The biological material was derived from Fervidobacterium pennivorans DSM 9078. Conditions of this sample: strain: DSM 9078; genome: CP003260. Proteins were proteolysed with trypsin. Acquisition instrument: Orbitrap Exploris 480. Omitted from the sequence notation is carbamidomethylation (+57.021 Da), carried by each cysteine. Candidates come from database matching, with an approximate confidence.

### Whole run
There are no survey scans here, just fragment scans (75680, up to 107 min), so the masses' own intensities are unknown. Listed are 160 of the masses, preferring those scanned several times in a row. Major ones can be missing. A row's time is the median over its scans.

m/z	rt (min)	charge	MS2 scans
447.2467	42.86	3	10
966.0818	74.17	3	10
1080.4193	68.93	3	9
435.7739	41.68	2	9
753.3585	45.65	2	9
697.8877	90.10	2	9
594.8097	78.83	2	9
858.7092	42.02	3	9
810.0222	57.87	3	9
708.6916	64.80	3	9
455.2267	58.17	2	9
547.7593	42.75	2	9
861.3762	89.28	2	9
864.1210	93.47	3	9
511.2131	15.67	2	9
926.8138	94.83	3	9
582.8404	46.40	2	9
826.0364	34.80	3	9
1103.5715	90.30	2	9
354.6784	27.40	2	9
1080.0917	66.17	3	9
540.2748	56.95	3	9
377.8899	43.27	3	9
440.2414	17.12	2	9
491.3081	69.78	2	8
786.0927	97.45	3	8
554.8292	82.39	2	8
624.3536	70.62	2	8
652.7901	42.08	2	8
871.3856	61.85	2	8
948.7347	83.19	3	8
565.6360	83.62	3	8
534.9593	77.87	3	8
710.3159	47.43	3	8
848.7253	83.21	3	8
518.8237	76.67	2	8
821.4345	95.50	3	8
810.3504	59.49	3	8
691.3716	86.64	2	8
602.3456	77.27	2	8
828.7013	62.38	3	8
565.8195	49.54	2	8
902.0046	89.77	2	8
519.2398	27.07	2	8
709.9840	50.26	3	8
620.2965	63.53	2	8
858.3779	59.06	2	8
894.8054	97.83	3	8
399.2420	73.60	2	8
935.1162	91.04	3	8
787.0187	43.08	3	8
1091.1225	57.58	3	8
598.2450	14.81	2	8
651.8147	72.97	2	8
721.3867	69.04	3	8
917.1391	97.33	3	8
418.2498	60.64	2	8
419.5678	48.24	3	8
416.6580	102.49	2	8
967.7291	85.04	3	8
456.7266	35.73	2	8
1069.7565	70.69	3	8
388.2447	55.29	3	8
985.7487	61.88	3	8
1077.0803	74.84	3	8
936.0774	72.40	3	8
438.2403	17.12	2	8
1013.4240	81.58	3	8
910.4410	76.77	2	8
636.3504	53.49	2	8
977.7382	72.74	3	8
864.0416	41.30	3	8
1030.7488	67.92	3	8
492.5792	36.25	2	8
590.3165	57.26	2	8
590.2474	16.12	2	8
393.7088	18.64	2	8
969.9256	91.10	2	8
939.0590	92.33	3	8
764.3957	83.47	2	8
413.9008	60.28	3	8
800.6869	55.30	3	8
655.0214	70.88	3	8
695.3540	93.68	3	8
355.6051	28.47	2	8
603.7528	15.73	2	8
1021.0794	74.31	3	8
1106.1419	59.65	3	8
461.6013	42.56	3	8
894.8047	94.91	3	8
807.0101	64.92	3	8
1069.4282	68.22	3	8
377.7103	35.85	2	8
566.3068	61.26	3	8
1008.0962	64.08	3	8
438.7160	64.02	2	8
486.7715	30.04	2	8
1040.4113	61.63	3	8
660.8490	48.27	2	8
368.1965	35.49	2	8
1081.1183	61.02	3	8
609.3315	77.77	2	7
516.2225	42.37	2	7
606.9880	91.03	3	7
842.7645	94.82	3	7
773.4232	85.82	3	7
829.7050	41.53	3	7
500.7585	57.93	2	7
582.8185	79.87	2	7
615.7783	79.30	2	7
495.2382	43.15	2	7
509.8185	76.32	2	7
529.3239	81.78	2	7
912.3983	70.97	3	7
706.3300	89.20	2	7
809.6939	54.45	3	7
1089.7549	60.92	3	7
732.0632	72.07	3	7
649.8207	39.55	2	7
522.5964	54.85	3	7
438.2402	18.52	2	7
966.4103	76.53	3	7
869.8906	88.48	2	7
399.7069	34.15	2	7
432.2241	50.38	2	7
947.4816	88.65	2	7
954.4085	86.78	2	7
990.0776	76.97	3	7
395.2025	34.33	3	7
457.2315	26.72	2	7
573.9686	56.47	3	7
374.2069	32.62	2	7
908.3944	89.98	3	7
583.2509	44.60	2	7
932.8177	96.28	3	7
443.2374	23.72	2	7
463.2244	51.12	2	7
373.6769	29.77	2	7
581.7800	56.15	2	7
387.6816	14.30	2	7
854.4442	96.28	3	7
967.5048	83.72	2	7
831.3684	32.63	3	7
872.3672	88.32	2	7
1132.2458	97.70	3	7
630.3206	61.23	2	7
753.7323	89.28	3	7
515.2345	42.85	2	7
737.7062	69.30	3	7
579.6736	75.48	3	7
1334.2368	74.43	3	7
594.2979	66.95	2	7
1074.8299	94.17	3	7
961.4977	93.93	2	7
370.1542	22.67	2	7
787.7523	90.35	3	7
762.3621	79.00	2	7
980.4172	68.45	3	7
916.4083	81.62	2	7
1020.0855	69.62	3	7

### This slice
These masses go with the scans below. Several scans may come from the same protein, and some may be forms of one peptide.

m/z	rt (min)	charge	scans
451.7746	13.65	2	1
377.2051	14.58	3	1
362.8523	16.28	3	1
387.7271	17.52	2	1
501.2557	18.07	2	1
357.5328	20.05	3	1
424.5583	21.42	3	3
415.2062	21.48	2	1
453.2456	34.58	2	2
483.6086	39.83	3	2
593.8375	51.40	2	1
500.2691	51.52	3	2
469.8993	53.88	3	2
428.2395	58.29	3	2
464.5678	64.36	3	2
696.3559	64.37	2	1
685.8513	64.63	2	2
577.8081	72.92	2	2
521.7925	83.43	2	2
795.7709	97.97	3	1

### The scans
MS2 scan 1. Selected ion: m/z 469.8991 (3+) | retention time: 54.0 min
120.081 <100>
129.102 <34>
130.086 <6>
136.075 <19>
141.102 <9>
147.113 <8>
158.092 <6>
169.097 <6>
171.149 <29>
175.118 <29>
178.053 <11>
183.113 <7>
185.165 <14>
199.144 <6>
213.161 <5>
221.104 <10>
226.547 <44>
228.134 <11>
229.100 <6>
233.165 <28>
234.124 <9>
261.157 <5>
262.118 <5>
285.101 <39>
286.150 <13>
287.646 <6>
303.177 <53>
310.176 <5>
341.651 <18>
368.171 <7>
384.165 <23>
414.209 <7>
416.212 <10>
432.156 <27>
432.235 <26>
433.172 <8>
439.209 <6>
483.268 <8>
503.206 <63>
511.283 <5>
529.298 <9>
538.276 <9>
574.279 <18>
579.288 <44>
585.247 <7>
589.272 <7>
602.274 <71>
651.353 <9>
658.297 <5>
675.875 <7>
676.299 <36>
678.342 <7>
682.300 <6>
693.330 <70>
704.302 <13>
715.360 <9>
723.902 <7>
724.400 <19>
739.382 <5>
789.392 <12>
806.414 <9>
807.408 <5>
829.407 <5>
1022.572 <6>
Peaks accounted for: 175.118: y1 +R | 303.177: y2 +Q | 579.288: y4 +FE | 693.330: y5 +N | 806.414: y6 +I | 285.101: b2 +M(+15.99)H | 503.206: b4 +FA | 602.274: b5 +V | 715.360: b6 +I | 829.407: b7 +N | 158.092: y1-NH3 | 286.150: y2-NH3 | 414.209: y3-H2O | 676.299: y5-NH3 | 789.392: y6-NH3 | 221.104: b2-CH4SO | 368.171: b3-CH4SO | 439.209: b4-CH4SO | 538.276: b5-CH4SO | 574.279: a5 | 185.165: int. VI-CO | 213.161: int. VI | 228.134: int. IN | 234.124: int. NF-CO | 262.118: int. NF | 120.081: F immonium
Proposed peptide: M(+15.99)HFAVINFEQR
Confidence: very high
Protein: (E)-4-hydroxy-3-methyl-but-2-enyl pyrophosphate reductase (Ferpe_1885, H9UEJ1)

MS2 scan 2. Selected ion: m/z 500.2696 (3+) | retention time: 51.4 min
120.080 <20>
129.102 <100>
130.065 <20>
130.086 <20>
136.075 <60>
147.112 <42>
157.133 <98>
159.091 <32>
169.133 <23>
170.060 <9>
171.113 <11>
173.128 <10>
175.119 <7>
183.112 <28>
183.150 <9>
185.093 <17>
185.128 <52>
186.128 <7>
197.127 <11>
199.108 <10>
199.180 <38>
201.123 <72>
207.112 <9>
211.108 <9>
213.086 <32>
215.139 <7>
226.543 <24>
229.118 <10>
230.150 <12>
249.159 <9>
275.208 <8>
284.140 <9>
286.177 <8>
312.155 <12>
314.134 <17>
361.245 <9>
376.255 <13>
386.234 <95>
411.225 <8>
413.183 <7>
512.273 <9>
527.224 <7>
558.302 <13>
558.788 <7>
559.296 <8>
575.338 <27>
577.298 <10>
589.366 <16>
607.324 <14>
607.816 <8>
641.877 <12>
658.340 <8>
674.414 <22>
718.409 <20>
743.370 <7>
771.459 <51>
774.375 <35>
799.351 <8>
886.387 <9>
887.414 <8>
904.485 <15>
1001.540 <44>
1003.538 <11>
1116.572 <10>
Peaks accounted for: 147.112: y1 +K | 275.208: y2 +K | 376.255: y3 +T | 589.366: y5 +NV | 718.409: y6 +E | 904.485: y7 +W | 1001.540: y8 +P | 1116.572: y9 +D | 558.788: y9++ | 185.128: b2 +AL | 286.177: b3 +T | 129.102: y1-H2O | 130.086: y1-NH3 | 577.298: b6-H2O | 157.133: a2 | 314.134: int. TPD | 413.183: int. PWE | 527.224: int. PWEN | 159.091: W immonium
Proposed peptide: ALTPDPWENVTKK
Confidence: very high
Protein: (E)-4-hydroxy-3-methyl-but-2-enyl pyrophosphate reductase (Ferpe_1885, H9UEJ1)

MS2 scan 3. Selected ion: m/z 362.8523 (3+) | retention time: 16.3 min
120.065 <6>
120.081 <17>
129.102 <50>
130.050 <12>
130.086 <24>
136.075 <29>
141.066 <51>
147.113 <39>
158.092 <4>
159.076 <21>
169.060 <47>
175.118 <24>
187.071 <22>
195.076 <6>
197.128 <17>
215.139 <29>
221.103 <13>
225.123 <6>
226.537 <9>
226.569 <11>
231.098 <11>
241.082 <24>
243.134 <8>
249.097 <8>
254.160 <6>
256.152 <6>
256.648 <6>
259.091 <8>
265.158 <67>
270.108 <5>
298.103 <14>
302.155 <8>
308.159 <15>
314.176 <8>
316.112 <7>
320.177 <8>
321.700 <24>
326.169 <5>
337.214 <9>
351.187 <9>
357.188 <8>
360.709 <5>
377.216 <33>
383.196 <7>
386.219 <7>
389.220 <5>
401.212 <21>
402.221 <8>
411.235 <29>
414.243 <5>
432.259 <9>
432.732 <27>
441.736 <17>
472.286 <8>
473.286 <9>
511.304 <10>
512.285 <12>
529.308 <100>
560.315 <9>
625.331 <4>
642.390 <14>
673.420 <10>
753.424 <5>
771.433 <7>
Peaks accounted for: 147.113: y1 +K | 432.259: y3 +RE | 529.308: y4 +P | 265.158: y4++ | 642.390: y5 +L | 321.700: y5++ | 771.433: y6 +E | 386.219: y6++ | 187.071: b2 +EG | 316.112: b3 +E | 129.102: y1-H2O | 130.086: y1-NH3 | 414.243: y3-H2O | 511.304: y4-H2O | 512.285: y4-NH3 | 256.152: y4-H2O++ | 256.648: y4-NH3++ | 753.424: y6-H2O | 377.216: y6-H2O++ | 441.736: y7-H2O++ | 169.060: b2-H2O | 298.103: b3-H2O | 159.076: a2 | 215.139: int. EL-CO | 225.123: int. EL-H2O | 231.098: int. EE-CO | 241.082: int. EE-H2O | 243.134: int. EL | 254.160: int. PR | 259.091: int. EE
Proposed peptide: EGEELPREK
Confidence: very high
Protein: (E)-4-hydroxy-3-methyl-but-2-enyl pyrophosphate reductase (Ferpe_1885, H9UEJ1)

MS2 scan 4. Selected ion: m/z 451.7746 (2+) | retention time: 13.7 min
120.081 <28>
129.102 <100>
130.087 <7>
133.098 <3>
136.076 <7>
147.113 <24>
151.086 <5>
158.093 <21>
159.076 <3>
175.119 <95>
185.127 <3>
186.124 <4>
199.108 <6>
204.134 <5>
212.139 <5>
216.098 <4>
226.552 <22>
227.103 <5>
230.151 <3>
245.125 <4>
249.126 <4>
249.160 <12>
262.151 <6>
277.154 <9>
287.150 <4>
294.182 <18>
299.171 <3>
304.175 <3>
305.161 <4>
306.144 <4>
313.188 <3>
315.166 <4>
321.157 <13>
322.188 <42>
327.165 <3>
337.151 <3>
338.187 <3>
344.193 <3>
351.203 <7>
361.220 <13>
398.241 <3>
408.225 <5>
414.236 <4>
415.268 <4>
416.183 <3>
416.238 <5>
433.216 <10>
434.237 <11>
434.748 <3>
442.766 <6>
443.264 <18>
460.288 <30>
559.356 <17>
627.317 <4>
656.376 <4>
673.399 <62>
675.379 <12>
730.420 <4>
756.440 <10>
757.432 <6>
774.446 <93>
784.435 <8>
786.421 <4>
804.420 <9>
Peaks accounted for: 175.119: y1 +R | 262.151: y2 +S | 361.220: y3 +V | 460.288: y4 +V | 559.356: y5 +V | 673.399: y6 +N | 774.446: y7 +T | 230.151: b2 +KT | 344.193: b3 +N | 443.264: b4 +V | 158.093: y1-NH3 | 245.125: y2-NH3 | 656.376: y6-NH3 | 756.440: y7-H2O | 212.139: b2-H2O | 327.165: b3-NH3 | 415.268: a4 | 442.766: p-H2O++ | 216.098: int. TN | 313.188: int. NVV | 315.166: int. TNV | 414.236: int. TNVV
Proposed peptide: KTNVVVSR
Confidence: very high
Protein: (E)-4-hydroxy-3-methyl-but-2-enyl pyrophosphate reductase (Ferpe_1885, H9UEJ1)

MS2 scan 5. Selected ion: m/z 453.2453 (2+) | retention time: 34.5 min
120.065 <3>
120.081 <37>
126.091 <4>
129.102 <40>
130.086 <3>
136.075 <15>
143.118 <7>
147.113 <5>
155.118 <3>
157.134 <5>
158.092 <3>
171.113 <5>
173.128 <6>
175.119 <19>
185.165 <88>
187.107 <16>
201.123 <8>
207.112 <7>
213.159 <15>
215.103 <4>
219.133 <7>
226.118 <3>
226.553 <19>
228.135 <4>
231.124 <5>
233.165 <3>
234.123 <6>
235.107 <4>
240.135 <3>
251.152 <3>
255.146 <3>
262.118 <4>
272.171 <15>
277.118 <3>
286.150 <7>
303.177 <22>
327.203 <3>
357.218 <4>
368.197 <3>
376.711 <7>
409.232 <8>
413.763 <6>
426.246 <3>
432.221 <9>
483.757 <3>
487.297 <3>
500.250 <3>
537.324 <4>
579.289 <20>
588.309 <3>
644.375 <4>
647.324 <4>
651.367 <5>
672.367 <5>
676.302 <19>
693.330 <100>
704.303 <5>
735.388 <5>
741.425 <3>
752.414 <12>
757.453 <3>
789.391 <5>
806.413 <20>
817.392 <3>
Relative to scan 1, the neutral mass is about 502.20 Da lighter. Recurring here: scan 1's y1, y2, y4, y5 and y6. Shifted by that mass: scan 1's b6 to 213.159 (b2 here), b7 to 327.203 (b3 here).
Peaks accounted for: 175.119: y1 +R | 303.177: y2 +Q | 432.221: y3 +E | 579.289: y4 +F | 693.330: y5 +N | 806.413: y6 +I | 213.159: b2 +VI | 327.203: b3 +N | 158.092: y1-NH3 | 286.150: y2-NH3 | 676.302: y5-NH3 | 789.391: y6-NH3 | 185.165: a2 | 228.135: int. IN | 234.123: int. NF-CO | 262.118: int. NF | 277.118: int. FE | 120.081: F immonium
Proposed peptide: VINFEQR
Confidence: very high
Protein: (E)-4-hydroxy-3-methyl-but-2-enyl pyrophosphate reductase (Ferpe_1885, H9UEJ1)

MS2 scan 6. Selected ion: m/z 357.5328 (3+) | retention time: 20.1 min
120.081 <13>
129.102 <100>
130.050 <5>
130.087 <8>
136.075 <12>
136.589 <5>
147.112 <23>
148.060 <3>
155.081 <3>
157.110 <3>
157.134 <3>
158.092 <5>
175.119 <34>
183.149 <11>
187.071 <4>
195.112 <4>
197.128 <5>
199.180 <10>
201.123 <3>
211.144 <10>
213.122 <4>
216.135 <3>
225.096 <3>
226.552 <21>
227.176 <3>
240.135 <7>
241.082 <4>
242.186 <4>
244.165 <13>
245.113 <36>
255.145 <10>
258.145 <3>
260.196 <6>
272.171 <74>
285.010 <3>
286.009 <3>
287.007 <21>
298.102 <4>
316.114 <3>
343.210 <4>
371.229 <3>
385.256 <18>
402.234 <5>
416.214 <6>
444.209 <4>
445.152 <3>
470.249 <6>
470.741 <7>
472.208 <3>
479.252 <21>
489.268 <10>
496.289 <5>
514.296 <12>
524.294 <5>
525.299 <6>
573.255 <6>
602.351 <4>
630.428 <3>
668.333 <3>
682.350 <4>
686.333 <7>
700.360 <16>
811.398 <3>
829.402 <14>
Peaks accounted for: 175.119: y1 +R | 272.171: y2 +P | 136.589: y2++ | 385.256: y3 +L | 514.296: y4 +E | 700.360: y6 +GE | 829.402: y7 +E | 479.252: y8++ +K | 242.186: b2 +IK | 371.229: b3 +E | 686.333: b6 +GEE | 158.092: y1-NH3 | 255.145: y2-NH3 | 496.289: y4-H2O | 682.350: y6-H2O | 811.398: y7-H2O | 470.249: y8-H2O++ | 470.741: y8-NH3++ | 298.102: int. EGE-H2O | 316.114: int. EGE | 444.209: int. KEGE | 445.152: int. EGEE
Proposed peptide: IKEGEELPR
Confidence: low
Other possibilities: LKEGEELPR - low
These differ only by I and L, which have the same mass.
Protein: (E)-4-hydroxy-3-methyl-but-2-enyl pyrophosphate reductase (Ferpe_1885, H9UEJ1)

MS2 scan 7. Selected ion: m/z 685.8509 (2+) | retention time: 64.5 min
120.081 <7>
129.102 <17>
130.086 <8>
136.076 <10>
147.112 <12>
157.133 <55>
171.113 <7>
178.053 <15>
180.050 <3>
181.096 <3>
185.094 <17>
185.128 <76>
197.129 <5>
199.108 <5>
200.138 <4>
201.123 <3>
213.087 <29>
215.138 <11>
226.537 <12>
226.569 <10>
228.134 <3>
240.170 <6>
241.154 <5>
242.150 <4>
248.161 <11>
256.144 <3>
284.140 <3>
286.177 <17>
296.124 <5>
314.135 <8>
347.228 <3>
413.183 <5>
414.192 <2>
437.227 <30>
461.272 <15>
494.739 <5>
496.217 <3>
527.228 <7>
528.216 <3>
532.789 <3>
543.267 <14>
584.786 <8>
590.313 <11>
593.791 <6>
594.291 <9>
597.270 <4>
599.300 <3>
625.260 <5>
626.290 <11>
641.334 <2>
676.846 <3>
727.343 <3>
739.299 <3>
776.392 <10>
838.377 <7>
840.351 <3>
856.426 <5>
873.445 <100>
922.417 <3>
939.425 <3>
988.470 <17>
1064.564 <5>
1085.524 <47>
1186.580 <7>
Against scan 2, this peptide measures about 128.10 Da lighter. The peaks in common include scan 2's b2, b3 and y1. Shifted by that mass: scan 2's y3 to 248.161 (y2 here), y5 to 461.272 (y4 here), y6 to 590.313 (y5 here), y7 to 776.392 (y6 here), y8 to 873.445 (y7 here).
Peaks accounted for: 147.112: y1 +K | 248.161: y2 +T | 347.228: y3 +V | 461.272: y4 +N | 590.313: y5 +E | 776.392: y6 +W | 873.445: y7 +P | 437.227: y7++ | 988.470: y8 +D | 494.739: y8++ | 1085.524: y9 +P | 543.267: y9++ | 1186.580: y10 +T | 593.791: y10++ | 185.128: b2 +AL | 286.177: b3 +T | 129.102: y1-H2O | 130.086: y1-NH3 | 856.426: y7-NH3 | 584.786: y10-H2O++ | 641.334: y11-H2O++ | 157.133: a2 | 676.846: p-H2O++ | 171.113: int. TP-CO | 181.096: int. TP-H2O | 197.129: int. LT-H2O | 199.108: int. TP | 201.123: int. VT | 213.087: int. PD | 215.138: int. LT | 256.144: int. PW-CO | 284.140: int. PW | 296.124: int. TPD-H2O | 314.135: int. TPD | 413.183: int. PWE | 496.217: int. PDPW | 527.228: int. PWEN | 625.260: int. PDPWE | 626.290: int. PWENV | 727.343: int. PWENVT | 739.299: int. PDPWEN
Proposed peptide: ALTPDPWENVTK
Confidence: very high
Protein: (E)-4-hydroxy-3-methyl-but-2-enyl pyrophosphate reductase (Ferpe_1885, H9UEJ1)

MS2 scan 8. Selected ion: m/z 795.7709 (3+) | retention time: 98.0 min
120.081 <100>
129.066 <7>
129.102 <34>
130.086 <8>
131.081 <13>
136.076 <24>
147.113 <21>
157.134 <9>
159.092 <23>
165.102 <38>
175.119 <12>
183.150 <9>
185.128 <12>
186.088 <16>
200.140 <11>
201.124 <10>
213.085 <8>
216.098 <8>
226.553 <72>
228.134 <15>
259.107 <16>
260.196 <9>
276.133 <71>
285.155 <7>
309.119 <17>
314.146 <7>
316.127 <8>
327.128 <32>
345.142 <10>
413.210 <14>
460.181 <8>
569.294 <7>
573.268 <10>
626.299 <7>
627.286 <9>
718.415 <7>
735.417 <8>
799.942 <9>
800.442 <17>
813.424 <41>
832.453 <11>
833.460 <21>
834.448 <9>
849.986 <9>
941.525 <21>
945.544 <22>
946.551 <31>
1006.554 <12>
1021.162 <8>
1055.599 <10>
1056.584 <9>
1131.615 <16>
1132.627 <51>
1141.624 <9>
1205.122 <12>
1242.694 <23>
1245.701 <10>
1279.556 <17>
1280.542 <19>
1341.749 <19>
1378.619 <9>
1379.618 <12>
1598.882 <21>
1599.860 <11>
Peaks accounted for: 147.113: y1 +K | 569.294: y5 | 285.155: y5++ | 813.424: y7 +PF | 941.525: y8 +K | 1141.624: y10 +SI | 1242.694: y11 +T | 1341.749: y12 +V | 1598.882: y15 +SGI | 799.942: y15++ | 1055.599: y20++ | 276.133: b2 +FQ | 129.102: y1-H2O | 130.086: y1-NH3 | 200.140: y2-H2O | 201.124: y2-NH3 | 259.107: b2-NH3 | 314.146: int. GQQ | 413.210: int. QVGQ | 120.081: F immonium
Proposed peptide: FQVGQQVSGIVTSIKPFGFFAK
Confidence: high
Protein: (E)-4-hydroxy-3-methyl-but-2-enyl pyrophosphate reductase (Ferpe_1885, H9UEJ1)

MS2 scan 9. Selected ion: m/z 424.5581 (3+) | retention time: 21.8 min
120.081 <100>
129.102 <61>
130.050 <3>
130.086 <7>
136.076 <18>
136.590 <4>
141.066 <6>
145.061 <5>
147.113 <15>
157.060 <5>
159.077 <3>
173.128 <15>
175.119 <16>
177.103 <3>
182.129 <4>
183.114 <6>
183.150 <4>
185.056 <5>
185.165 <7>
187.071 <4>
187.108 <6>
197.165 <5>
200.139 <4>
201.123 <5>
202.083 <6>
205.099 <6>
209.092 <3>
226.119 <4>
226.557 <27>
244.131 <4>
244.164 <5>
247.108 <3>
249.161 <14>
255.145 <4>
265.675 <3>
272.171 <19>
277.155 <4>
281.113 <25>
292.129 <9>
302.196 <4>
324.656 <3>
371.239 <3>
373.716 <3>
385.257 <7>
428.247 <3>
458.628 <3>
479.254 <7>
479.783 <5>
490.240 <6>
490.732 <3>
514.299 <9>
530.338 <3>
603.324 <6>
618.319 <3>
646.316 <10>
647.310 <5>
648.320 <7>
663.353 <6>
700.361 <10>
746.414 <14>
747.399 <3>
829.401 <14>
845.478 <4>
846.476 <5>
Peaks accounted for: 175.119: y1 +R | 272.171: y2 +P | 136.590: y2++ | 385.257: y3 +L | 514.299: y4 +E | 700.361: y6 +GE | 829.401: y7 +E | 479.254: y8++ +K | 202.083: b2 +SN | 255.145: y2-NH3 | 185.056: b2-NH3
Proposed peptide: SNIKEGEELPR
Confidence: low
Other possibilities: SNLKEGEELPR - low
These differ only by I and L, which have the same mass.
Protein: (E)-4-hydroxy-3-methyl-but-2-enyl pyrophosphate reductase (Ferpe_1885, H9UEJ1)

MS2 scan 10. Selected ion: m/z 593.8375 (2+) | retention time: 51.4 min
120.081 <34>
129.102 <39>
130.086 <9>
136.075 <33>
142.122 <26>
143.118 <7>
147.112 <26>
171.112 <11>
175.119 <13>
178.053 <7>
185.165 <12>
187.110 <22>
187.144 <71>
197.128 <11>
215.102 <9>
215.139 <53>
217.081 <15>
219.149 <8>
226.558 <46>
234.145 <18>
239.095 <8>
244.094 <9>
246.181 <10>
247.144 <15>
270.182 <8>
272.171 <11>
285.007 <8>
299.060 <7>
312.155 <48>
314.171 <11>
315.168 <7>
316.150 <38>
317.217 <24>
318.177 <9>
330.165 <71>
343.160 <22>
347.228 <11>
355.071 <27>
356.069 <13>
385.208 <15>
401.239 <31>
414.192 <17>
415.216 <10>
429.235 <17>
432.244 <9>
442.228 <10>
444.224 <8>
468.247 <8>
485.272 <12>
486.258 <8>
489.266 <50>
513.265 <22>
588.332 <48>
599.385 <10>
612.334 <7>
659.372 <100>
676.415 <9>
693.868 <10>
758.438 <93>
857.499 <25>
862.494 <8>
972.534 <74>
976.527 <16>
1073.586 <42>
Peaks accounted for: 147.112: y1 +K | 246.181: y2 +V | 317.217: y3 +A | 432.244: y4 +D | 489.266: y5 +G | 588.332: y6 +V | 659.372: y7 +A | 758.438: y8 +V | 857.499: y9 +V | 972.534: y10 +D | 1073.586: y11 +T | 215.139: b2 +IT | 330.165: b3 +D | 429.235: b4 +V | 129.102: y1-H2O | 130.086: y1-NH3 | 415.216: y4-NH3 | 197.128: b2-H2O | 312.155: b3-H2O | 187.144: a2 | 401.239: a4 | 143.118: int. VA-CO | 171.112: int. VA | 215.102: int. DV | 217.081: int. TD | 244.094: int. GDA | 270.182: int. VVA | 314.171: int. DVV | 316.150: int. TDV | 343.160: int. AVGD | 385.208: int. DVVA
Proposed peptide: ITDVVAVGDAVK
Confidence: very high
Protein: (E)-4-hydroxy-3-methyl-but-2-enyl pyrophosphate reductase (Ferpe_1885, H9UEJ1)

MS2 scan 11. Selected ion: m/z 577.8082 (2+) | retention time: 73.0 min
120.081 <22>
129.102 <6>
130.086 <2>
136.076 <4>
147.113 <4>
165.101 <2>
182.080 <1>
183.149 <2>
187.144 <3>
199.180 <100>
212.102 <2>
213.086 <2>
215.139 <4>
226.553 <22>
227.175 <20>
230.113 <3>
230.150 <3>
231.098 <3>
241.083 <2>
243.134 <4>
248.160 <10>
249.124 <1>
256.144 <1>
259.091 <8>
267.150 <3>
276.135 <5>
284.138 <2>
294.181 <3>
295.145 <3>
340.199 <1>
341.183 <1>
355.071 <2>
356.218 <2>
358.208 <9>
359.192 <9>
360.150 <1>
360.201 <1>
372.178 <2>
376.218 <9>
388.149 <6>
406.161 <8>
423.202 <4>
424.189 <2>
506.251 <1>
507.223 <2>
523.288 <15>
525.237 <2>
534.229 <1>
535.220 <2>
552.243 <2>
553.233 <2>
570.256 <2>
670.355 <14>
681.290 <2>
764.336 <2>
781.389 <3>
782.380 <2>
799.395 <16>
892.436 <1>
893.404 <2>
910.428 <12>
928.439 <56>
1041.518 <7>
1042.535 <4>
Peaks accounted for: 147.113: y1 +K | 248.160: y2 +T | 376.218: y3 +Q | 523.288: y4 +F | 670.355: y5 +F | 799.395: y6 +E | 928.439: y7 +E | 1041.518: y8 +I | 227.175: b2 +LI | 356.218: b3 +E | 129.102: y1-H2O | 130.086: y1-NH3 | 230.150: y2-H2O | 358.208: y3-H2O | 359.192: y3-NH3 | 781.389: y6-H2O | 910.428: y7-H2O | 199.180: a2 | 212.102: int. QT-H2O | 215.139: int. IE-CO | 230.113: int. QT | 231.098: int. EE-CO | 241.083: int. EE-H2O | 243.134: int. IE | 259.091: int. EE | 267.150: int. FF-CO | 276.135: int. FQ | 295.145: int. FF | 372.178: int. IEE | 388.149: int. EEF-H2O | 406.161: int. EEF | 423.202: int. FFQ | 424.189: int. EFF | 552.243: int. EFFQ | 120.081: F immonium
Proposed peptide: LIEEFFQTK
Confidence: very high
Protein: (E)-4-hydroxy-3-methyl-but-2-enyl pyrophosphate reductase (Ferpe_1885, H9UEJ1)

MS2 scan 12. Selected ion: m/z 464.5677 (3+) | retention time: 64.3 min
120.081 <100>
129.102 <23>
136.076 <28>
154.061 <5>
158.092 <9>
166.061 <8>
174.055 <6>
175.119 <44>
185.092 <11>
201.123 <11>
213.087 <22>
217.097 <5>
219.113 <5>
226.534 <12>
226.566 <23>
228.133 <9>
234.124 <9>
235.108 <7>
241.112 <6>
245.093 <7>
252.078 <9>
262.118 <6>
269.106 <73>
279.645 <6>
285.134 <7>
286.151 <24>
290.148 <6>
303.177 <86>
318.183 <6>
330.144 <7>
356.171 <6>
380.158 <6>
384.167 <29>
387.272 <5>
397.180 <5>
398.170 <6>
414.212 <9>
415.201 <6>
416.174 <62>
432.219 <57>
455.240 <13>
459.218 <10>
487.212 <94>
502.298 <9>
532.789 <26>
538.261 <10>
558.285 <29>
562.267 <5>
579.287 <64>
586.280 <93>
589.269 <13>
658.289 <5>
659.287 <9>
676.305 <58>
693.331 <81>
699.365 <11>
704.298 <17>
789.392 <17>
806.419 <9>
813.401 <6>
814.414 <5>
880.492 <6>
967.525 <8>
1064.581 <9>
Against scan 1, the neutral mass is about 15.99 Da lighter. Recurring here: scan 1's y1, y2, y4, y5 and y6. Shifted by that mass: scan 1's b2 to 269.106, b4 to 487.212, b5 to 586.280, b6 to 699.365, b7 to 813.401.
Peaks accounted for: 175.119: y1 +R | 303.177: y2 +Q | 432.219: y3 +E | 579.287: y4 +F | 290.148: y4++ | 693.331: y5 +N | 806.419: y6 +I | 269.106: b2 +MH | 416.174: b3 +F | 487.212: b4 +A | 586.280: b5 +V | 699.365: b6 +I | 813.401: b7 +N | 158.092: y1-NH3 | 286.151: y2-NH3 | 414.212: y3-H2O | 562.267: y4-NH3 | 676.305: y5-NH3 | 789.392: y6-NH3 | 241.112: a2 | 459.218: a4 | 558.285: a5 | 219.113: int. FA | 228.133: int. IN | 234.124: int. NF-CO | 262.118: int. NF | 285.134: int. HF | 318.183: int. FAV | 356.171: int. HFA | 455.240: int. HFAV | 120.081: F immonium
Proposed peptide: MHFAVINFEQR
Confidence: very high
Protein: (E)-4-hydroxy-3-methyl-but-2-enyl pyrophosphate reductase (Ferpe_1885, H9UEJ1)

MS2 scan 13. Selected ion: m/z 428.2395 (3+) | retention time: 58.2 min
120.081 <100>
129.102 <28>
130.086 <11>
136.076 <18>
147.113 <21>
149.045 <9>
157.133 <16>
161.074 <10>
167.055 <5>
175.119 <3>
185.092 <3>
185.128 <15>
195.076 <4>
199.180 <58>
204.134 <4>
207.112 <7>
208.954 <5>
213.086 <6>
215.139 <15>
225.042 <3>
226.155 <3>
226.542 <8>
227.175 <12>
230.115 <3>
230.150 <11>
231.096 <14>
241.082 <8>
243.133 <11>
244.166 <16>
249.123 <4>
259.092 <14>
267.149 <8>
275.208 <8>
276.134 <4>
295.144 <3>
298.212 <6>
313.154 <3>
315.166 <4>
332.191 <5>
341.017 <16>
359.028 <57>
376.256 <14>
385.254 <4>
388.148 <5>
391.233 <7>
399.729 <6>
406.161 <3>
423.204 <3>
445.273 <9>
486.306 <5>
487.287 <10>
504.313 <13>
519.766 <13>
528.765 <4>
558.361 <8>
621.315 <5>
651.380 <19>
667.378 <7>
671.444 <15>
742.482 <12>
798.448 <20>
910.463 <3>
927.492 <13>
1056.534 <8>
Compared with scan 11, this peptide measures about 128.09 Da heavier. Shared peaks include scan 11's b2 and y1. Shifted by that mass: scan 11's y2 to 376.256 (y3 here), y3 to 504.313 (y4 here), y4 to 651.380 (y5 here), y5 to 798.448 (y6 here), y6 to 927.492 (y7 here).
Peaks accounted for: 147.113: y1 +K | 275.208: y2 +K | 376.256: y3 +T | 504.313: y4 +Q | 651.380: y5 +F | 798.448: y6 +F | 399.729: y6++ | 927.492: y7 +E | 1056.534: y8 +E | 528.765: y8++ | 227.175: b2 +LI | 129.102: y1-H2O | 130.086: y1-NH3 | 486.306: y4-H2O | 487.287: y4-NH3 | 910.463: y7-NH3 | 519.766: y8-H2O++ | 199.180: a2 | 215.139: int. IE-CO | 230.115: int. QT | 230.150: int. TK | 231.096: int. EE-CO | 241.082: int. EE-H2O | 243.133: int. IE | 259.092: int. EE | 267.149: int. FF-CO | 276.134: int. FQ | 295.144: int. FF | 388.148: int. EEF-H2O | 406.161: int. EEF | 423.204: int. FFQ | 120.081: F immonium
Proposed peptide: LIEEFFQTKK
Confidence: very high
Protein: (E)-4-hydroxy-3-methyl-but-2-enyl pyrophosphate reductase (Ferpe_1885, H9UEJ1)
Likely interfering peptide: IALLLQGK (2+), giving 185.128: b2 | 204.134: y2 | 298.212: b3 | 332.191: y3 | 445.273: y4 | 558.361: y5 | 671.444: y6 | 742.482: y7

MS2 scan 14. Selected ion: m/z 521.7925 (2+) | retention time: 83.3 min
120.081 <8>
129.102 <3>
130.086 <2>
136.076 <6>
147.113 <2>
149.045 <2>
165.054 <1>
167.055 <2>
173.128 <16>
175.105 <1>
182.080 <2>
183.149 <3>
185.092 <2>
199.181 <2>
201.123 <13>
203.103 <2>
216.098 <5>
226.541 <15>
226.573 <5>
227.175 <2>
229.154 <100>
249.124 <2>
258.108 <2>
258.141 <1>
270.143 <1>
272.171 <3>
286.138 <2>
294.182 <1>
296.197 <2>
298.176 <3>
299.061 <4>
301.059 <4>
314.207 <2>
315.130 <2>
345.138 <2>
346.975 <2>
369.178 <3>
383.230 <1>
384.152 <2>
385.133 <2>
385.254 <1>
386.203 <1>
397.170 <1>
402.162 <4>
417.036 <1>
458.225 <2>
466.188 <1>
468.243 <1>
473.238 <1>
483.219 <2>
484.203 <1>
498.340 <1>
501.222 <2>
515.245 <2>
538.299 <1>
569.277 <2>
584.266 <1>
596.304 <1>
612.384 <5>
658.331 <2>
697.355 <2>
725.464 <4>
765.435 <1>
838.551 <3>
Peaks accounted for: no ion series assigned
Proposed peptide: not identified

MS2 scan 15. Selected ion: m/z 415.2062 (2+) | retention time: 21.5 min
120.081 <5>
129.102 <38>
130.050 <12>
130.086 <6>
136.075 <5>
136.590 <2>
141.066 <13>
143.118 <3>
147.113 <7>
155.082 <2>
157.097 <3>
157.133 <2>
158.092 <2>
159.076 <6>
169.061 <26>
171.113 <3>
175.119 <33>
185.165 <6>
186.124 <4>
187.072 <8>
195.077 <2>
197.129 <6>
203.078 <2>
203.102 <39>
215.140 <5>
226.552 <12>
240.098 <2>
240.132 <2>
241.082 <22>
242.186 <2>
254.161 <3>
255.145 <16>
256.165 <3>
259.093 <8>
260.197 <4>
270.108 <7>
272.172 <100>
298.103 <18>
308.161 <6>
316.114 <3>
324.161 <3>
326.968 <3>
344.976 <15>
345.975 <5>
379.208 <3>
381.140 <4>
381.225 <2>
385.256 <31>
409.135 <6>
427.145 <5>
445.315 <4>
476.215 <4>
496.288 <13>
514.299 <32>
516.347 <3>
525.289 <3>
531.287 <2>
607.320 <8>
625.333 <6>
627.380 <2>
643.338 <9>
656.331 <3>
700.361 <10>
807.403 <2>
Compared with scan 3, the neutral mass is about 257.14 Da lighter. Shared peaks include that scan's b2 and b3. Shifted by that mass: scan 3's y3 to 175.119 (y1 here), y4 to 272.172 (y2 here), y5 to 385.256 (y3 here), y6 to 514.299 (y4 here).
Peaks accounted for: 175.119: y1 +R | 272.172: y2 +P | 385.256: y3 +L | 514.299: y4 +E | 643.338: y5 +E | 700.361: y6 +G | 187.072: b2 +EG | 316.114: b3 +E | 158.092: y1-NH3 | 254.161: y2-H2O | 255.145: y2-NH3 | 496.288: y4-H2O | 625.333: y5-H2O | 169.061: b2-H2O | 298.103: b3-H2O | 427.145: b4-H2O | 159.076: a2 | 241.082: int. EE-H2O | 259.093: int. EE
Proposed peptide: EGEELPR
Confidence: very high
Protein: (E)-4-hydroxy-3-methyl-but-2-enyl pyrophosphate reductase (Ferpe_1885, H9UEJ1)

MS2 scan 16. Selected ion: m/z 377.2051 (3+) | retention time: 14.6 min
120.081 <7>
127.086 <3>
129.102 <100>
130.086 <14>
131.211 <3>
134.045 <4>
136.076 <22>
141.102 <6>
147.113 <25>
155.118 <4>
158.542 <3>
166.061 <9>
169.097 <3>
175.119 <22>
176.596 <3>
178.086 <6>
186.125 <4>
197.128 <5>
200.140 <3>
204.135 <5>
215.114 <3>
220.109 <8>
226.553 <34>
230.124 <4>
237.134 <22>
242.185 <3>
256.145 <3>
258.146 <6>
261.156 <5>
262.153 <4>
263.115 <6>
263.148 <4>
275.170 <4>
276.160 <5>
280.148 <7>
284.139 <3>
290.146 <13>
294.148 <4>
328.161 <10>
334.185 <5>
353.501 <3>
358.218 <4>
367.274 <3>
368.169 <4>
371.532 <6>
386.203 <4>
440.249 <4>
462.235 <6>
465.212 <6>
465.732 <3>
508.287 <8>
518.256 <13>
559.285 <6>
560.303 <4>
Peaks accounted for: 147.113: y1 +K | 276.160: y2 +E | 462.235: y3 +W | 559.285: y4 +P | 280.148: y4++ | 465.732: y7++ +KEN | 200.140: b2 +KA | 129.102: y1-H2O | 130.086: y1-NH3 | 258.146: y2-H2O | 328.161: y5-H2O++ | 440.249: b4-NH3 | 371.532: p-NH3+++
Proposed peptide: KAKENPWEK
Confidence: very high
Protein: (E)-4-hydroxy-3-methyl-but-2-enyl pyrophosphate reductase (Ferpe_1885, H9UEJ1)

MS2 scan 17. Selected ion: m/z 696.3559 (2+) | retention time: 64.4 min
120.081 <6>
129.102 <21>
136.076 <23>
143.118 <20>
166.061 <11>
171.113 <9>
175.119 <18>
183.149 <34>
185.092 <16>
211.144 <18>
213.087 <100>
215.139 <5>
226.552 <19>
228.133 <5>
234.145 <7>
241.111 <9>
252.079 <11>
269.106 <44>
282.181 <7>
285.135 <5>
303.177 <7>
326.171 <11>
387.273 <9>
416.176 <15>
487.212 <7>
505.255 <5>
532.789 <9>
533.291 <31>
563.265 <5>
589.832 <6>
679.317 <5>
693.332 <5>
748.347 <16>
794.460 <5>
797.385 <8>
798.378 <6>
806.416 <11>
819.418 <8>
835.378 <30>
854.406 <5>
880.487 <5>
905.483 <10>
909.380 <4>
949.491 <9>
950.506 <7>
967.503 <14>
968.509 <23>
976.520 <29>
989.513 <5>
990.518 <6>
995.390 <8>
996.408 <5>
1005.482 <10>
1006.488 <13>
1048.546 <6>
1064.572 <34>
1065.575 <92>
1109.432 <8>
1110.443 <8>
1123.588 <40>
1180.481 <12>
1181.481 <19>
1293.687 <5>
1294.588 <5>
Same neutral mass as scan 12, in a different charge state and at about the same time. Shared peaks include scan 12's b2, b3, b4, y1, y2, y5 and y6.
Peaks accounted for: 175.119: y1 +R | 303.177: y2 +Q | 693.332: y5 +NFE | 806.416: y6 +I | 905.483: y7 +V | 976.520: y8 +A | 1123.588: y9 +F | 269.106: b2 +MH | 416.176: b3 +F | 487.212: b4 +A | 241.111: a2 | 120.081: F immonium
Proposed peptide: MHFAVINFEQR
Confidence: high
Protein: (E)-4-hydroxy-3-methyl-but-2-enyl pyrophosphate reductase (Ferpe_1885, H9UEJ1)

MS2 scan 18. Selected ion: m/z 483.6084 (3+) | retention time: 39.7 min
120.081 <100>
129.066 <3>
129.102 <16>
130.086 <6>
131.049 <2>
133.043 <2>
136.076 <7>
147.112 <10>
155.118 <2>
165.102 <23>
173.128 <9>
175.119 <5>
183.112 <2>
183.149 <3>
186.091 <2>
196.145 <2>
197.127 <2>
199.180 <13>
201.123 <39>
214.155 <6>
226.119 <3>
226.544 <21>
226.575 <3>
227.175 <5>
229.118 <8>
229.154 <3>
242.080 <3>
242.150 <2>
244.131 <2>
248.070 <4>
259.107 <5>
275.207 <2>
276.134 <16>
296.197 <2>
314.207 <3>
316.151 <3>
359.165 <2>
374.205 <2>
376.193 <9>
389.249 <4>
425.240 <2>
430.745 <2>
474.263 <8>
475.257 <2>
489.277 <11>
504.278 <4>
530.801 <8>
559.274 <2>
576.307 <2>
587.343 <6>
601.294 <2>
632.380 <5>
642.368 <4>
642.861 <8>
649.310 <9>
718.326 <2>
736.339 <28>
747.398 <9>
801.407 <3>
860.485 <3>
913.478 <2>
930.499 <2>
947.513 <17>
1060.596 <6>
Peaks accounted for: 147.112: y1 +K | 275.207: y2 +K | 389.249: y3 +N | 504.278: y4 +D | 632.380: y5 +K | 747.398: y6 +D | 374.205: y6++ | 860.485: y7 +I | 430.745: y7++ | 947.513: y8 +S | 474.263: y8++ | 1060.596: y9 +L | 530.801: y9++ | 587.343: y10++ +I | 276.134: b2 +FQ | 129.102: y1-H2O | 130.086: y1-NH3 | 244.131: y4-NH3++ | 930.499: y8-NH3 | 642.368: y11-H2O++ | 259.107: b2-NH3 | 173.128: int. LS-CO | 183.112: int. LS-H2O | 199.180: int. IL-CO | 201.123: int. LS | 214.155: int. QI-CO | 227.175: int. IL | 229.118: int. ID | 242.150: int. QI | 296.197: int. ILS-H2O | 314.207: int. ILS | 316.151: int. SID | 120.081: F immonium
Proposed peptide: FQILSIDKDNKK
Confidence: low
Other possibilities: FQIISIDKDNKK - low
These differ only by I and L, which have the same mass.
Protein: (E)-4-hydroxy-3-methyl-but-2-enyl pyrophosphate reductase (Ferpe_1885, H9UEJ1)

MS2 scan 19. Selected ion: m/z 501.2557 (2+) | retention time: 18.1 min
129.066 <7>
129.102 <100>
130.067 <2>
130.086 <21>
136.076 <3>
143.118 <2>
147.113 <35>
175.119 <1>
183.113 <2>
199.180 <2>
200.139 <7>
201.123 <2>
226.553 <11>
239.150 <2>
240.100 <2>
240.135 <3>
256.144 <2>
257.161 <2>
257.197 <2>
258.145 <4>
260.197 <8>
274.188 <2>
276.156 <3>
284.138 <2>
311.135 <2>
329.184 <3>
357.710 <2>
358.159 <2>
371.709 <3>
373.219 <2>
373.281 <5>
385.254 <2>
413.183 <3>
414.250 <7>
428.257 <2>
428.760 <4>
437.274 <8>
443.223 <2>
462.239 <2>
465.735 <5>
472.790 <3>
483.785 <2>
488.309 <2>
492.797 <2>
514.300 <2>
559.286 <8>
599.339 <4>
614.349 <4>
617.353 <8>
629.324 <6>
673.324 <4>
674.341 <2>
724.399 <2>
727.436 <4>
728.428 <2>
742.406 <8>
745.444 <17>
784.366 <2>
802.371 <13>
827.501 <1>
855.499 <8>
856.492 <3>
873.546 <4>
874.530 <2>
Compared with scan 16, this peptide measures about 128.10 Da lighter. Shared peaks include scan 16's y1, y2, y3, y4 and y7++.
Peaks accounted for: 147.113: y1 +K | 276.156: y2 +E | 462.239: y3 +W | 559.286: y4 +P | 673.324: y5 +N | 802.371: y6 +E | 465.735: y7++ +K | 200.139: b2 +AK | 329.184: b3 +E | 443.223: b4 +N | 129.102: y1-H2O | 130.086: y1-NH3 | 258.145: y2-H2O | 784.366: y6-H2O | 183.113: b2-NH3 | 413.183: int. PWE
Proposed peptide: AKENPWEK
Confidence: very high
Protein: (E)-4-hydroxy-3-methyl-but-2-enyl pyrophosphate reductase (Ferpe_1885, H9UEJ1)

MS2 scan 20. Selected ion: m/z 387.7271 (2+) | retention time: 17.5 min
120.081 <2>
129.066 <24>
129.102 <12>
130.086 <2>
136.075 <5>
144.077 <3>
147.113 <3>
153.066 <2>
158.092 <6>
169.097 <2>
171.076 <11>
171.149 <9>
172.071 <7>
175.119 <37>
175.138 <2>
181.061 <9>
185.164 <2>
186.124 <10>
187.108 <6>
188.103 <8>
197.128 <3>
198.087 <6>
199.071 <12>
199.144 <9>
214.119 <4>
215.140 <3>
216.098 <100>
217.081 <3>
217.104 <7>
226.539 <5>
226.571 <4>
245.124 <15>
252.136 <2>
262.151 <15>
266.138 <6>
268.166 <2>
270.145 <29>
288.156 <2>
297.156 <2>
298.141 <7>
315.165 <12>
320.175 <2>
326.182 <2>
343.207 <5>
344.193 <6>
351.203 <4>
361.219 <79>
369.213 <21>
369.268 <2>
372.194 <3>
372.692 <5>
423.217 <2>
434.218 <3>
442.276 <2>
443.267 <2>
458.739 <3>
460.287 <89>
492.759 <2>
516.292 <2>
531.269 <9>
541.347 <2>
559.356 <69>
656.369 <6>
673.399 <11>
Against scan 4, this peptide measures about 128.10 Da lighter. The peaks in common include that scan's y1, y2, y3, y4, y5 and y6. Moved by the same mass: scan 4's b3 to 216.098 (b2 here), b4 to 315.165 (b3 here).
Peaks accounted for: 175.119: y1 +R | 262.151: y2 +S | 361.219: y3 +V | 460.287: y4 +V | 559.356: y5 +V | 673.399: y6 +N | 216.098: b2 +TN | 315.165: b3 +V | 158.092: y1-NH3 | 245.124: y2-NH3 | 343.207: y3-H2O | 344.193: y3-NH3 | 442.276: y4-H2O | 541.347: y5-H2O | 656.369: y6-NH3 | 198.087: b2-H2O | 199.071: b2-NH3 | 297.156: b3-H2O | 298.141: b3-NH3 | 188.103: a2 | 169.097: int. VS-H2O | 171.149: int. VV-CO | 186.124: int. NV-CO | 187.108: int. VS | 199.144: int. VV | 214.119: int. NV | 217.104: b2 isotope
Proposed peptide: TNVVVSR
Confidence: very high
Protein: (E)-4-hydroxy-3-methyl-but-2-enyl pyrophosphate reductase (Ferpe_1885, H9UEJ1)

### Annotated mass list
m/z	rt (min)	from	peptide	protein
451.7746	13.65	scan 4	KTNVVVSR	(E)-4-hydroxy-3-methyl-but-2-enyl pyrophosphate reductase (H9UEJ1)
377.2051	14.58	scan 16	KAKENPWEK	(E)-4-hydroxy-3-methyl-but-2-enyl pyrophosphate reductase (H9UEJ1)
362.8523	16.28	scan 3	EGEELPREK	(E)-4-hydroxy-3-methyl-but-2-enyl pyrophosphate reductase (H9UEJ1)
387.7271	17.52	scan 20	TNVVVSR	(E)-4-hydroxy-3-methyl-but-2-enyl pyrophosphate reductase (H9UEJ1)
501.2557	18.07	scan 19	AKENPWEK	(E)-4-hydroxy-3-methyl-but-2-enyl pyrophosphate reductase (H9UEJ1)
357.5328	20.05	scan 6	IKEGEELPR (I or L uncertain)	(E)-4-hydroxy-3-methyl-but-2-enyl pyrophosphate reductase (H9UEJ1)
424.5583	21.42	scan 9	SNIKEGEELPR (I or L uncertain)	(E)-4-hydroxy-3-methyl-but-2-enyl pyrophosphate reductase (H9UEJ1)
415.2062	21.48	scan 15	EGEELPR	(E)-4-hydroxy-3-methyl-but-2-enyl pyrophosphate reductase (H9UEJ1)
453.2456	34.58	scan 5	VINFEQR	(E)-4-hydroxy-3-methyl-but-2-enyl pyrophosphate reductase (H9UEJ1)
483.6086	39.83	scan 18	FQILSIDKDNKK (I or L uncertain)	(E)-4-hydroxy-3-methyl-but-2-enyl pyrophosphate reductase (H9UEJ1)
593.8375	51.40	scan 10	ITDVVAVGDAVK	(E)-4-hydroxy-3-methyl-but-2-enyl pyrophosphate reductase (H9UEJ1)
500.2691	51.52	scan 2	ALTPDPWENVTKK	(E)-4-hydroxy-3-methyl-but-2-enyl pyrophosphate reductase (H9UEJ1)
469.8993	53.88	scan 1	M(+15.99)HFAVINFEQR	(E)-4-hydroxy-3-methyl-but-2-enyl pyrophosphate reductase (H9UEJ1)
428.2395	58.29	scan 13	LIEEFFQTKK	(E)-4-hydroxy-3-methyl-but-2-enyl pyrophosphate reductase (H9UEJ1)
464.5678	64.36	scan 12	MHFAVINFEQR	(E)-4-hydroxy-3-methyl-but-2-enyl pyrophosphate reductase (H9UEJ1)
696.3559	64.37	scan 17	MHFAVINFEQR	(E)-4-hydroxy-3-methyl-but-2-enyl pyrophosphate reductase (H9UEJ1)
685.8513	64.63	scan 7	ALTPDPWENVTK	(E)-4-hydroxy-3-methyl-but-2-enyl pyrophosphate reductase (H9UEJ1)
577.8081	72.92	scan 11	LIEEFFQTK	(E)-4-hydroxy-3-methyl-but-2-enyl pyrophosphate reductase (H9UEJ1)
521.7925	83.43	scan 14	unknown	-
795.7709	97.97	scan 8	FQVGQQVSGIVTSIKPFGFFAK	(E)-4-hydroxy-3-methyl-but-2-enyl pyrophosphate reductase (H9UEJ1)

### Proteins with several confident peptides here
- Scans 1, 2, 3, 4, 5, 6, 7, 8, 9, 10, 11, 12, 13, 15, 16, 17, 18, 19 and 20: 17 peptides of (E)-4-hydroxy-3-methyl-but-2-enyl pyrophosphate reductase (Ferpe_1885, H9UEJ1). These scans cover residues 450-473, 476-483, 490-499, 571-605, 627-638, 725-736 and 743-751 of its 865 residues.